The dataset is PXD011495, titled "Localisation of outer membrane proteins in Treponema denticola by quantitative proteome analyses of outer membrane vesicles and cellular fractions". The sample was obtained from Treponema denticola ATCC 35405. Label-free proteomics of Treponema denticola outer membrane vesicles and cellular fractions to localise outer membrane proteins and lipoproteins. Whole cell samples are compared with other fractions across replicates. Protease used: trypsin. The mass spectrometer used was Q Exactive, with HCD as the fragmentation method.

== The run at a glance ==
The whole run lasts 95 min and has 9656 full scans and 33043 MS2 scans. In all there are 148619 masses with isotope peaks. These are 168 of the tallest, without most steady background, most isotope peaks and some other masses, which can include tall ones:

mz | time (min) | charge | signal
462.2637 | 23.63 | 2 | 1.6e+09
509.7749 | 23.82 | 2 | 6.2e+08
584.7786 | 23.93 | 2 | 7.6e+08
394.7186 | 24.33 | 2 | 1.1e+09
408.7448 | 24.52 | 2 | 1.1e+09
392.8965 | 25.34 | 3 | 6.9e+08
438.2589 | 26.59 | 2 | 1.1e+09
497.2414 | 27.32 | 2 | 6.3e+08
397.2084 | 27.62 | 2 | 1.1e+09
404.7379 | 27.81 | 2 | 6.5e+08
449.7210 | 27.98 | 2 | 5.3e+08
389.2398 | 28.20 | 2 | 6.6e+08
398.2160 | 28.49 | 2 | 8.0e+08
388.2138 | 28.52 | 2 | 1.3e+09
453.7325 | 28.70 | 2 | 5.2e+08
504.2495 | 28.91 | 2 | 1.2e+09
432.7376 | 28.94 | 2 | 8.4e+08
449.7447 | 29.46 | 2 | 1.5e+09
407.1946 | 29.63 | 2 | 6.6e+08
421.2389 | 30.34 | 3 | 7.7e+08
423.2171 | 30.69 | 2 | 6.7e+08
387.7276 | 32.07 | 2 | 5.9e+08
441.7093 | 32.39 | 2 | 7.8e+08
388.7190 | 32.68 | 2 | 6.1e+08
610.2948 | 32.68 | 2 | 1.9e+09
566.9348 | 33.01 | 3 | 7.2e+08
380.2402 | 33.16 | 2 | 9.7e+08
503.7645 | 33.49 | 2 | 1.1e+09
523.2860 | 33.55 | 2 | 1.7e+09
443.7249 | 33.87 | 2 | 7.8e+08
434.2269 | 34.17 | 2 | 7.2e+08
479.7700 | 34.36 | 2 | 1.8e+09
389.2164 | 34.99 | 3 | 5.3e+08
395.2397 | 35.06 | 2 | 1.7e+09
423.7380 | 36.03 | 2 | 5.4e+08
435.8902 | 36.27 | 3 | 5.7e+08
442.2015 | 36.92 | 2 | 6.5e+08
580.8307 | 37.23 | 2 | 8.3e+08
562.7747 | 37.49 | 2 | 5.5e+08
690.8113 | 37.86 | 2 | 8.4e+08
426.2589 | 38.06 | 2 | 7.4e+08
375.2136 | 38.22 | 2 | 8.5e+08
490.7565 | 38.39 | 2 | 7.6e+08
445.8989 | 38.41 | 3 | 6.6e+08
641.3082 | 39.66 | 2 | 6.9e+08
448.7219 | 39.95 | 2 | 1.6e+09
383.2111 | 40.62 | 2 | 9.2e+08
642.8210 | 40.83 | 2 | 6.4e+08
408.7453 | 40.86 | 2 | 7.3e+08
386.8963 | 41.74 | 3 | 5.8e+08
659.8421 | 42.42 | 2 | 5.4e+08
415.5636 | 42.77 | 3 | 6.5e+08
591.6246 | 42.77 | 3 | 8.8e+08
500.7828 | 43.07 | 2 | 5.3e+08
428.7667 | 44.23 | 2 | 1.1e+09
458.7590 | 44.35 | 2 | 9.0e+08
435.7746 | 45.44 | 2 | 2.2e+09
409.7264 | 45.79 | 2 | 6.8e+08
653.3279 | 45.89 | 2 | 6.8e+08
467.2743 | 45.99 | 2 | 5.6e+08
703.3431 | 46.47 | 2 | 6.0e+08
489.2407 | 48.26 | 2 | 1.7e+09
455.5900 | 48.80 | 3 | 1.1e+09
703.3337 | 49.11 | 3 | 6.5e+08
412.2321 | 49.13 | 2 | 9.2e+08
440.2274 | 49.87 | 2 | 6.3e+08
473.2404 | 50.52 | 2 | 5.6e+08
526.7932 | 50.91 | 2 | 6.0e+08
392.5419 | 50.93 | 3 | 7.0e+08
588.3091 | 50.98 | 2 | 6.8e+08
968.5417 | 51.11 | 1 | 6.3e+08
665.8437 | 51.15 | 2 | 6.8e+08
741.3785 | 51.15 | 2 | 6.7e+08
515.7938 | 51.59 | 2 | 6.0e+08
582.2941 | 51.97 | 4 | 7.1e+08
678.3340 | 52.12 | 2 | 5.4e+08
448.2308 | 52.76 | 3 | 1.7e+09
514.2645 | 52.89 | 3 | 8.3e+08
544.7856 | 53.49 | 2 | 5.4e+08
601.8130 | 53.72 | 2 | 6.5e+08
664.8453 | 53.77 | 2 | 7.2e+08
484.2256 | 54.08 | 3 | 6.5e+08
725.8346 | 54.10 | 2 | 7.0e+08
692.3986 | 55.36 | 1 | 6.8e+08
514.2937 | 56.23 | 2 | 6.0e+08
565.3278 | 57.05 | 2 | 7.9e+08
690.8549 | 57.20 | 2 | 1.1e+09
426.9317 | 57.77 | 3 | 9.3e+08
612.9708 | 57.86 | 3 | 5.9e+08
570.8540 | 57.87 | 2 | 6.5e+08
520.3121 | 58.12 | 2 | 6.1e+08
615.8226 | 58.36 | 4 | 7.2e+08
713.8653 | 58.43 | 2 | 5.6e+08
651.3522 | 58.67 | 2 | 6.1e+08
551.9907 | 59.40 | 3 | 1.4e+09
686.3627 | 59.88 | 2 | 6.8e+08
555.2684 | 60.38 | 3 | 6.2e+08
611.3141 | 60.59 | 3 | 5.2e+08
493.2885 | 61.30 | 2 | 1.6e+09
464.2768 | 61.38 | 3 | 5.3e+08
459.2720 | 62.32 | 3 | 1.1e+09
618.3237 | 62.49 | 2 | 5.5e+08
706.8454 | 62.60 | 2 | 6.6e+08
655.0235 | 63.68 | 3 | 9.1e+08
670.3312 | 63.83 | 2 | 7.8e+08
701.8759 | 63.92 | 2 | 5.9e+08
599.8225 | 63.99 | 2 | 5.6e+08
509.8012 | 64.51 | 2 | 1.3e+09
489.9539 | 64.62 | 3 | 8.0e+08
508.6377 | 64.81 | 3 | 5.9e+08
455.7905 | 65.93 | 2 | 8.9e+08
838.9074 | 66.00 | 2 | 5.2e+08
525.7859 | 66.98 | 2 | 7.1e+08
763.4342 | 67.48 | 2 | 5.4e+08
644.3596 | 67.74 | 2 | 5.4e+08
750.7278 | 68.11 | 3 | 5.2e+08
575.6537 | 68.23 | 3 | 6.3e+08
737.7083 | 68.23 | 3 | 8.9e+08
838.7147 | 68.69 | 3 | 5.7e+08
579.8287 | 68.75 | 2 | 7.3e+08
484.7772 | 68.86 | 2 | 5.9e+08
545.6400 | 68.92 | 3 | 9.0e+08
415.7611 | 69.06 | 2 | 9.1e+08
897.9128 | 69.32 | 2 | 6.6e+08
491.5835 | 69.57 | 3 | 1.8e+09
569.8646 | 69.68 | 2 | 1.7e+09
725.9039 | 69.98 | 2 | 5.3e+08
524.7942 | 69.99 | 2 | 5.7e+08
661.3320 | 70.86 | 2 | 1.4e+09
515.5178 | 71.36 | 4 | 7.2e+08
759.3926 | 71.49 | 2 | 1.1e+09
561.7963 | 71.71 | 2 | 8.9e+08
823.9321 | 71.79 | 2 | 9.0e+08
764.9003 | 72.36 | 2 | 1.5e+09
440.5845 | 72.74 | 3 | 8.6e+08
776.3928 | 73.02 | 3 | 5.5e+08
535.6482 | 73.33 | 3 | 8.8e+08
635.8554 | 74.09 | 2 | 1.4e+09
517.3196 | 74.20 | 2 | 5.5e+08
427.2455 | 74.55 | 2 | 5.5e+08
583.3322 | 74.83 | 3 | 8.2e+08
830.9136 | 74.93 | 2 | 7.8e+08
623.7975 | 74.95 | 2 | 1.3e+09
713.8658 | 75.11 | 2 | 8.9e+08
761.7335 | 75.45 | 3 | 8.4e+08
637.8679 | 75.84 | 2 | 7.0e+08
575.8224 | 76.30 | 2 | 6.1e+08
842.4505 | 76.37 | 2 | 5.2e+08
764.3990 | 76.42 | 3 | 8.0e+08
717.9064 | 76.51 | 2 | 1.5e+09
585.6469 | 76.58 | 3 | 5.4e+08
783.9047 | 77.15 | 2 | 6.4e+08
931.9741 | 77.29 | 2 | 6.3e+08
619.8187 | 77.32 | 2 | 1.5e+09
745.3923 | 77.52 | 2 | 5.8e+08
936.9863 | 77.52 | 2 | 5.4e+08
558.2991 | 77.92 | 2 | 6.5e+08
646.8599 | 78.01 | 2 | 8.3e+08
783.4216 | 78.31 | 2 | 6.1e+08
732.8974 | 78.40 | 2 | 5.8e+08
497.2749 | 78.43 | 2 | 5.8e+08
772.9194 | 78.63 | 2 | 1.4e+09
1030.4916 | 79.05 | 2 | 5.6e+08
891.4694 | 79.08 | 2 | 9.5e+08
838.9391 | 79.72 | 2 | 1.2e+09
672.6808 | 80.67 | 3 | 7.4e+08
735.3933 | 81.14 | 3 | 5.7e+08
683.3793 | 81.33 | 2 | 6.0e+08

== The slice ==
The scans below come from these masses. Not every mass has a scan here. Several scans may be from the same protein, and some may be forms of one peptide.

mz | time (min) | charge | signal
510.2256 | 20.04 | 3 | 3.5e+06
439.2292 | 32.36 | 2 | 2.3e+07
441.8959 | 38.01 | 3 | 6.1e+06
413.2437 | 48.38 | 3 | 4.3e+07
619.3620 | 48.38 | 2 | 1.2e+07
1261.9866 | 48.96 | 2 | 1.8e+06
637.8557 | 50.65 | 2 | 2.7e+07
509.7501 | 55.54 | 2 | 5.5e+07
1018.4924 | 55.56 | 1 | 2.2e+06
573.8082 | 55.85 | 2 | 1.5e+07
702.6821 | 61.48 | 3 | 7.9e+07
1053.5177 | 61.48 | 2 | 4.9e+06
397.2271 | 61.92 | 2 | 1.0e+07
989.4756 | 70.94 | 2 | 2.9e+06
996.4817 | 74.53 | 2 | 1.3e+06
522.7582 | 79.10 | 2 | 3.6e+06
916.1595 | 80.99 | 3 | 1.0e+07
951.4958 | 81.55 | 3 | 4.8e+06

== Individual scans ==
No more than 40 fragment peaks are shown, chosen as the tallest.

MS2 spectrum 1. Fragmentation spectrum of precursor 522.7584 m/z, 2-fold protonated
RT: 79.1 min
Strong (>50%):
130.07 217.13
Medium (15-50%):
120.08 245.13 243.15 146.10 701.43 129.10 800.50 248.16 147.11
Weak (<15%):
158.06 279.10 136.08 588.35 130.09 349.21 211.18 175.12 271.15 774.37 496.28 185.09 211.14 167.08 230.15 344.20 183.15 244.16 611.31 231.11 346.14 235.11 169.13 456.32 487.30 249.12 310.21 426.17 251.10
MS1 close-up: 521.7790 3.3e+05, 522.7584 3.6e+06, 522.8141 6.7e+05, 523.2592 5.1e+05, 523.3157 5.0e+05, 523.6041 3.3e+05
Peak labels:
- y1, 147.11
- y2, 248.16
- y3, 349.21
- y4, 496.28
- y5, 611.31
- y6, 774.37
- b1, 158.06
- b2, 271.15
- y1-H2O, 129.10
- y1-NH3, 130.09
- y2-H2O, 230.15
- a1, 130.07
- a2, 243.15
- internal-FT-H2O, 231.11
- internal-FT, 249.12
- internal-YD-CO, 251.10
- internal-YD, 279.10
- internal-YDF, 426.17
- F immonium, 120.08
- Y immonium, 136.08
Peptide call: [Delta:H(2)C(2)]-MIYDFTTK
How sure: 90%
Other contenders: -

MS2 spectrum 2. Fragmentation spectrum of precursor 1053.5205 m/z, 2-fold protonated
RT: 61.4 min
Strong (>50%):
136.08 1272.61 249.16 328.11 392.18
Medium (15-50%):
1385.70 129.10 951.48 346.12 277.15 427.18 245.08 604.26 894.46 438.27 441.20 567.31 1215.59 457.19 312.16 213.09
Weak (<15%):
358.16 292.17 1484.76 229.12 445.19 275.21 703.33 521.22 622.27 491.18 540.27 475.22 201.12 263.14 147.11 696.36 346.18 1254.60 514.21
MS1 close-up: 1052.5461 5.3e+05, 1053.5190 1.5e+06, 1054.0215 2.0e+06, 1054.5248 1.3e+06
Peak labels:
- y1, 147.11
- y2, 275.21
- y3, 438.27
- y4, 567.31
- y5, 696.36
- y7, 894.46
- y8, 951.48
- y10, 1215.59
- y11, 1272.61
- y12, 1385.70
- y13, 1484.76
- b2, 277.15
- b3, 392.18
- b4, 521.22
- b5, 622.27
- y1-H2O, 129.10
- y11-H2O, 1254.60
- b5-H2O, 604.26
- b6-H2O, 703.33
- a2, 249.16
- internal-TV, 201.12
- internal-LD, 229.12
- internal-DE, 245.08
- internal-YK, 292.17
- internal-DET-H2O, 328.11
- internal-DET, 346.12
- internal-LDE, 358.16
- internal-DETV, 445.19
- internal-PTEE, 457.19
- Y immonium, 136.08
Peptide call: YLDETVLGYTGPTEEYKK
How sure: 99%
Other contenders: -

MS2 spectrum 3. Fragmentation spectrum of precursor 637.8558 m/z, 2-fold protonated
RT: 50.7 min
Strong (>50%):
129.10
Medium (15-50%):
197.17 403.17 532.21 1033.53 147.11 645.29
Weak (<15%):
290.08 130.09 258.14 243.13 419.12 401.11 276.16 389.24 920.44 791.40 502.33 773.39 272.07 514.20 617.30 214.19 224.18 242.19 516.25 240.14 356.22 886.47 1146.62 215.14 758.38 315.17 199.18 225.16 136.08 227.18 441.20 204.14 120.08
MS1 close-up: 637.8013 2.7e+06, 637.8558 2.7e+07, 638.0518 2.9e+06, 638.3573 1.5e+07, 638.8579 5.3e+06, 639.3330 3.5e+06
Peak labels:
- y1, 147.11
- y2, 276.16
- y3, 389.24
- y4, 502.33
- y6, 791.40
- y7, 920.44
- y8, 1033.53
- y9, 1146.62
- b2, 242.19
- b6, 773.39
- b7, 886.47
- y1-H2O, 129.10
- y1-NH3, 130.09
- y2-H2O, 258.14
- b2-H2O, 224.18
- b2-NH3, 225.16
- a2, 214.19
- internal-IIE, 356.22
- internal-EC[Carbamidomethyl]E-H2O, 401.11
- internal-IEC[Carbamidomethyl], 403.17
- internal-EC[Carbamidomethyl]E, 419.12
- internal-IIEC[Carbamidomethyl], 516.25
- internal-IEC[Carbamidomethyl]E, 532.21
Peptide call: KIIEC[Carbamidomethyl]ELLEK
How sure: 99%
Other contenders: -

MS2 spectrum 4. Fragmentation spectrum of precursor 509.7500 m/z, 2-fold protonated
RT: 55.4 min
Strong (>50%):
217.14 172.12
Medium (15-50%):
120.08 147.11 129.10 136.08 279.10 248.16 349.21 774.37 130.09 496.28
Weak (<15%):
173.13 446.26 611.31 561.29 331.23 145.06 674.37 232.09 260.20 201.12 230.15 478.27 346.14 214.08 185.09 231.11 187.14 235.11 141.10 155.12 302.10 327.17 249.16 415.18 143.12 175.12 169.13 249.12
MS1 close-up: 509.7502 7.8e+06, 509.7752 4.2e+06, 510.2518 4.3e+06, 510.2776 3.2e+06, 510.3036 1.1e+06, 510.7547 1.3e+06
Against scan 1, the neutral mass is about 26.02 Da lighter. Recurring here: scan 1's y1, y2, y3, y4, y5 and y6.
Peak labels:
- y1, 147.11
- y2, 248.16
- y3, 349.21
- y4, 496.28
- y5, 611.31
- y6, 774.37
- y1-H2O, 129.10
- y1-NH3, 130.09
- y2-H2O, 230.15
- y4-H2O, 478.27
- a2, 217.14
- internal-FT-H2O, 231.11
- internal-FT, 249.12
- internal-YD, 279.10
- F immonium, 120.08
- Y immonium, 136.08
Peptide call: MIYDFTTK
How sure: 99%
Other contenders: -

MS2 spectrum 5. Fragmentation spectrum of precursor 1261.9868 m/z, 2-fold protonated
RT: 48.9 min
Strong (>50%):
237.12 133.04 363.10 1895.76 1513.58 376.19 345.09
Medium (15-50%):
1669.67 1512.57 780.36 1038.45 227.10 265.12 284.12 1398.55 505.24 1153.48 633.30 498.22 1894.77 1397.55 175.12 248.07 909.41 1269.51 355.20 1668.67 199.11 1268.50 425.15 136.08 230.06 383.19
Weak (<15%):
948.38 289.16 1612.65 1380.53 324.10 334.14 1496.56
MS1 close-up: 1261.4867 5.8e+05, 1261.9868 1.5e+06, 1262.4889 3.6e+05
Peak labels: no ion series assigned
Peptide call: unassigned

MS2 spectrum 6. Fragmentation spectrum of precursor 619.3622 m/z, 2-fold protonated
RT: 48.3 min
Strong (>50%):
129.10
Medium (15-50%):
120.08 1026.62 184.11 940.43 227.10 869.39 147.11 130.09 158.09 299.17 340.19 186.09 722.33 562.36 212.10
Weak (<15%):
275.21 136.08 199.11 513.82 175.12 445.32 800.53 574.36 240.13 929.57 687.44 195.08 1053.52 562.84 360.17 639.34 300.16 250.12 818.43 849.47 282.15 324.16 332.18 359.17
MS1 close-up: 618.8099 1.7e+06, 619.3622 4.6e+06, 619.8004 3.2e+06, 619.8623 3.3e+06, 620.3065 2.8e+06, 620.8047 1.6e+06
Peak labels:
- y1, 147.11
- y2, 275.21
- y4, 445.32
- y5, 574.36
- y6, 687.44
- y7, 800.53
- y8, 929.57
- y9, 1026.62
- y9++, 513.82
- b2, 212.10
- y1-H2O, 129.10
- y1-NH3, 130.09
- b2-NH3, 195.08
- a2, 184.11
- internal-IEG-H2O, 282.15
- internal-IEG, 300.16
- internal-PPE, 324.16
- internal-PEL, 340.19
- internal-PELIEG, 639.34
Peptide call: NPPELIEGLKK
How sure: 99%
Other contenders: -
Likely interfering peptide: NALAFC[Carbamidomethyl]GSVSGR [z=2] - y1 175.12, b2 186.09, b3 299.17, y7 722.33, y8 869.39, y9 940.43, y10 1053.52

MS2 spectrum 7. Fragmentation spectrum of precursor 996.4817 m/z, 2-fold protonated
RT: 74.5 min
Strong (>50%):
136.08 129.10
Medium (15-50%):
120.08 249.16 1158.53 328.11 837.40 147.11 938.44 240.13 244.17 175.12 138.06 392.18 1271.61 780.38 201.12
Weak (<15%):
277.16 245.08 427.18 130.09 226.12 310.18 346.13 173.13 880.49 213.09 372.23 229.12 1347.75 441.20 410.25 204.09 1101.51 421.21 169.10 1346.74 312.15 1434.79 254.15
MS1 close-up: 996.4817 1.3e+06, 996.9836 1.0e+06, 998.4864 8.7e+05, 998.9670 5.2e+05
Compared with scan 2, the neutral mass is about 114.08 Da lighter. The peaks in common include scan 2's b2, b3 and y1. Shifted by that mass: that scan's y7 to 780.38 (y6 here), y8 to 837.40 (y7 here), y10 to 1101.51 (y9 here), y11 to 1158.53 (y10 here), y12 to 1271.61 (y11 here).
Peak labels:
- y1, 147.11
- y2, 310.18
- y6, 780.38
- y7, 837.40
- y8, 938.44
- y9, 1101.51
- y10, 1158.53
- y11, 1271.61
- b2, 277.16
- b3, 392.18
- y1-H2O, 129.10
- y1-NH3, 130.09
- y3-H2O, 421.21
- a2, 249.16
- internal-TV-CO, 173.13
- internal-TV, 201.12
- internal-LD, 229.12
- internal-DE, 245.08
- internal-DET-H2O, 328.11
- internal-DET, 346.13
- Y immonium, 136.08
Peptide call: YLDETVLGYTGPTE[Methyl]EYK
How sure: 75%
Other contenders: YLDETVLGYTGPTEE[Methyl]YK - 10%; another sequence or form - 15%
Same sequence; the site is what is uncertain.

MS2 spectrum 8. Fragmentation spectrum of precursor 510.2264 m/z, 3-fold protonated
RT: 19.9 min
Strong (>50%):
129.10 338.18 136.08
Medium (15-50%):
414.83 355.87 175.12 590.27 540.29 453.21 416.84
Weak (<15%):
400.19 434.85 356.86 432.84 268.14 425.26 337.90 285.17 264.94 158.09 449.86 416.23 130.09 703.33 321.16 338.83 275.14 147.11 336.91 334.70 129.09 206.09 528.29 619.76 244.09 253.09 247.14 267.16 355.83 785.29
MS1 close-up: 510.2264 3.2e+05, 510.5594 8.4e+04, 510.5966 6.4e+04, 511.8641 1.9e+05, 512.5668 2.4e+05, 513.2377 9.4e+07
Peak labels: no ion series assigned
Peptide call: no peptide assigned

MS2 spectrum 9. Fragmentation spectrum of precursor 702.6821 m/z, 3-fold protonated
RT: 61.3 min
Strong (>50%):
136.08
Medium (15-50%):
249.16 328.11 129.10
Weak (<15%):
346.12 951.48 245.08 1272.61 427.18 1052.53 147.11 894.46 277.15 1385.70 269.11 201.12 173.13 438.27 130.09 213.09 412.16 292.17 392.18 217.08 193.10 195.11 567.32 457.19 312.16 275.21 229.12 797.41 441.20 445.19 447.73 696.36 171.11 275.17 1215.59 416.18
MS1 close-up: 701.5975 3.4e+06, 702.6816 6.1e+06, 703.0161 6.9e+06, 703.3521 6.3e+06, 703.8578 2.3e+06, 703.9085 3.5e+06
The same neutral mass as scan 2, at another charge and at about the same time. Shared peaks include scan 2's y3, y4, y5, y7, y8, y10, y11 and y12.
Peak labels:
- y1, 147.11
- y2, 275.21
- y3, 438.27
- y4, 567.32
- y5, 696.36
- y6, 797.41
- y7, 894.46
- y7++, 447.73
- y8, 951.48
- y9, 1052.53
- y10, 1215.59
- y11, 1272.61
- y12, 1385.70
- b2, 277.15
- b3, 392.18
- y1-H2O, 129.10
- y1-NH3, 130.09
- a2, 249.16
- internal-LG, 171.11
- internal-TV-CO, 173.13
- internal-TV, 201.12
- internal-DE-CO, 217.08
- internal-LD, 229.12
- internal-DE, 245.08
- internal-YK, 292.17
- internal-DET-H2O, 328.11
- internal-DET, 346.12
- internal-DETV, 445.19
- internal-PTEE, 457.19
- Y immonium, 136.08
Peptide call: YLDETVLGYTGPTEEYKK
How sure: 99%
Other contenders: -

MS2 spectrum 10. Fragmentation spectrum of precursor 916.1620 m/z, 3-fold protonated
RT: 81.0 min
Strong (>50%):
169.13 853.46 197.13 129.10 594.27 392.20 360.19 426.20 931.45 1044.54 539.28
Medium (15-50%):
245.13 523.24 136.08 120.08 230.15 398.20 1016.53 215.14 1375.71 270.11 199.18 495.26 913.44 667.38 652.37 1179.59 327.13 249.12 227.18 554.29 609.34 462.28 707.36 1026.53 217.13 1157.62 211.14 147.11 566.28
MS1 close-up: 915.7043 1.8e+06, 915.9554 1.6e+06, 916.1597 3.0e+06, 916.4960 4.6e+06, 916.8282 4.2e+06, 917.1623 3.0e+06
Peak labels:
- y1, 147.11
- y4, 462.28
- y5, 609.34
- y7, 853.46
- y8, 1016.53
- y9, 1179.59
- y11, 1375.71
- b9, 931.45
- b10, 1044.54
- b11, 1157.62
- y1-H2O, 129.10
- b9-H2O, 913.44
- b10-H2O, 1026.53
- a2, 249.12
- internal-PGD, 270.11
- internal-PGDG, 327.13
- internal-PVY, 360.19
- internal-PFF, 392.20
- internal-KPGD, 398.20
- internal-PGDGV, 426.20
- internal-PGDGVI, 539.28
- internal-PFFMA, 594.27
- internal-PFFMAI, 707.36
- F immonium, 120.08
- Y immonium, 136.08
Peptide call: EFTKPGDGVIIITPVYYPFFMAIK
How sure: 90%
Other contenders: -

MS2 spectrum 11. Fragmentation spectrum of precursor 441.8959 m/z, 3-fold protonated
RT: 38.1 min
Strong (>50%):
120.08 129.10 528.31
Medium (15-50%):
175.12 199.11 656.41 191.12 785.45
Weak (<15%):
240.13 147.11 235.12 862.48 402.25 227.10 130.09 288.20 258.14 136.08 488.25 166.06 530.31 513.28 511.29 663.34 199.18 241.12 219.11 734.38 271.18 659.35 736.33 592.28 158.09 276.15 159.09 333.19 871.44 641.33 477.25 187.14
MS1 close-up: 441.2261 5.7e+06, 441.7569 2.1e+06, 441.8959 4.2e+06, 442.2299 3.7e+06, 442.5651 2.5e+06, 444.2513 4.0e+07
Peak labels: no ion series assigned
Peptide call: unknown

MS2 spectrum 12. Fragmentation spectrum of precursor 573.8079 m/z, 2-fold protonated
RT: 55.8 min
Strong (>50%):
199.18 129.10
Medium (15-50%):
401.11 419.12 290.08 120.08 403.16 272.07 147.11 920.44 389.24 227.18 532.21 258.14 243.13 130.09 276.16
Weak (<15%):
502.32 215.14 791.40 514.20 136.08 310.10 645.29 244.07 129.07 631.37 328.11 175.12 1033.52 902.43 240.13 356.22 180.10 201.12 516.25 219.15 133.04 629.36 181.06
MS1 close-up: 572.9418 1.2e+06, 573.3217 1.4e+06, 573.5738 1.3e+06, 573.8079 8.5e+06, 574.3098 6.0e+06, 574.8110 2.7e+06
Against scan 3, the neutral mass is about 128.10 Da lighter. The peaks in common include that scan's y1, y2, y3, y4, y6, y7 and y8. Shifted by that mass: scan 3's b6 to 645.29 (b5 here).
Peak labels:
- y1, 147.11
- y2, 276.16
- y3, 389.24
- y4, 502.32
- y5, 631.37
- y6, 791.40
- y7, 920.44
- y8, 1033.52
- b2, 227.18
- b3, 356.22
- b4, 516.25
- b5, 645.29
- y1-H2O, 129.10
- y1-NH3, 130.09
- y2-H2O, 258.14
- y7-H2O, 902.43
- a2, 199.18
- internal-IE-CO, 215.14
- internal-IE, 243.13
- internal-EC[Carbamidomethyl]-H2O, 272.07
- internal-EC[Carbamidomethyl], 290.08
- internal-EC[Carbamidomethyl]E-H2O, 401.11
- internal-IEC[Carbamidomethyl], 403.16
- internal-EC[Carbamidomethyl]E, 419.12
- internal-IEC[Carbamidomethyl]E, 532.21
- C(cam) immonium, 133.04
Peptide call: IIEC[Carbamidomethyl]ELLEK
How sure: 99%
Other contenders: -

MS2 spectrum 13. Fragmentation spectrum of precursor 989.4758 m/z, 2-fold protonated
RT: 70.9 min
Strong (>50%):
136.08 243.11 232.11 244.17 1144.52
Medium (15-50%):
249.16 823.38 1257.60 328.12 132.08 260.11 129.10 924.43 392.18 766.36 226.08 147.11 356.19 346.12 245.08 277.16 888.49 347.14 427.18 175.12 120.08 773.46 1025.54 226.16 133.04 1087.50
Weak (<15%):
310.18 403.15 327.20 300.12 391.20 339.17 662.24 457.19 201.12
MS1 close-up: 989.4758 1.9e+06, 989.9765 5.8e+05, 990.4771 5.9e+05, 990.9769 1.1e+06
Compared with scan 9, this peptide measures about 128.09 Da lighter. Recurring here: that scan's b2, b3 and y1. Shifted by that mass: scan 9's y7 to 766.36 (y6 here), y8 to 823.38 (y7 here), y9 to 924.43 (y8 here), y10 to 1087.50 (y9 here), y11 to 1144.52 (y10 here).
Peak labels:
- y1, 147.11
- y2, 310.18
- y6, 766.36
- y7, 823.38
- y8, 924.43
- y9, 1087.50
- y10, 1144.52
- y11, 1257.60
- b2, 277.16
- b3, 392.18
- y1-H2O, 129.10
- a2, 249.16
- internal-DET-H2O, 328.12
- internal-DET, 346.12
- internal-PTEE, 457.19
- Y immonium, 136.08
Peptide call: YLDETVLGYTGPTEEYK
How sure: 99%
Other contenders: -

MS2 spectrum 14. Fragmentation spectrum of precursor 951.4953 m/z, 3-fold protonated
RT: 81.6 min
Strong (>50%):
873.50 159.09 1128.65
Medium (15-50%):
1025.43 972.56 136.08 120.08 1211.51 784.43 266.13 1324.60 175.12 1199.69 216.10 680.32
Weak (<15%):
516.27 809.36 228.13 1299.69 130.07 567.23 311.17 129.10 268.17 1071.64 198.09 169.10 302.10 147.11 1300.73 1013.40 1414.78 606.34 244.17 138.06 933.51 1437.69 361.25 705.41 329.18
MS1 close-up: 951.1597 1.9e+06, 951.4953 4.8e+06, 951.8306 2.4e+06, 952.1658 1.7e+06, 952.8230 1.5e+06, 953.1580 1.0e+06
Peak labels:
- y1, 175.12
- y5, 606.34
- y6, 705.41
- y8, 873.50
- y9, 972.56
- y10, 1071.64
- y11, 1128.65
- y12, 1199.69
- y14, 1414.78
- b2, 266.13
- b4, 567.23
- b5, 680.32
- b6, 809.36
- b8, 1025.43
- b9, 1211.51
- b10, 1324.60
- b11, 1437.69
- internal-PA, 169.10
- internal-NT-H2O, 198.09
- internal-NT, 216.10
- internal-IN, 228.13
- internal-VPA, 268.17
- internal-INT-H2O, 311.17
- internal-INT, 329.18
- F immonium, 120.08
- W immonium, 159.09
Peptide call: HQWDIETDWIINTAGVVPAVFNAVR via the M+1 peak
How sure: 99%
Other contenders: -

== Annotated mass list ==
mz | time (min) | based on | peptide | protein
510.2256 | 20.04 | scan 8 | no label | -
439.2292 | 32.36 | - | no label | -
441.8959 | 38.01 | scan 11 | no label | -
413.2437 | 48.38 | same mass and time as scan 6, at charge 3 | NPPELIEGLKK | cysteine-S-conjugate beta-lyase (Q73M41)
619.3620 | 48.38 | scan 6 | NPPELIEGLKK | cysteine-S-conjugate beta-lyase (Q73M41)
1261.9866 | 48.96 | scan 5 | no label | -
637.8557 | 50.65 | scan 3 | KIIEC[Carbamidomethyl]ELLEK | cysteine-S-conjugate beta-lyase (Q73M41)
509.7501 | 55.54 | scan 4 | MIYDFTTK | cysteine-S-conjugate beta-lyase (Q73M41)
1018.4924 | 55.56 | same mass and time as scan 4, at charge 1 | MIYDFTTK | cysteine-S-conjugate beta-lyase (Q73M41)
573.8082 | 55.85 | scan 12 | IIEC[Carbamidomethyl]ELLEK | cysteine-S-conjugate beta-lyase (Q73M41)
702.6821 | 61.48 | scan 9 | YLDETVLGYTGPTEEYKK | cysteine-S-conjugate beta-lyase (Q73M41)
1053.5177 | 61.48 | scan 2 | YLDETVLGYTGPTEEYKK | cysteine-S-conjugate beta-lyase (Q73M41)
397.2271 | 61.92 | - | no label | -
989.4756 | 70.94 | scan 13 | YLDETVLGYTGPTEEYK | cysteine-S-conjugate beta-lyase (Q73M41)
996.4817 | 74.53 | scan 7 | YLDETVLGYTGPTE[Methyl]EYK (site uncertain) | cysteine-S-conjugate beta-lyase (Q73M41)
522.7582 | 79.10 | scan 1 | [Delta:H(2)C(2)]-MIYDFTTK | cysteine-S-conjugate beta-lyase (Q73M41)
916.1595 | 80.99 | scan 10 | EFTKPGDGVIIITPVYYPFFMAIK | cysteine-S-conjugate beta-lyase (Q73M41)
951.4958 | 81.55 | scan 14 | HQWDIETDWIINTAGVVPAVFNAVR via the M+1 peak | cysteine-S-conjugate beta-lyase (Q73M41)

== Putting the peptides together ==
- Scans 1, 2, 3, 4, 6, 7, 9, 10, 12, 13 and 14: 8 peptides of cysteine-S-conjugate beta-lyase (TDE_1669, Q73M41). These scans cover residues 1-8, 45-73, 83-131 and 136-145 of its 397 residues.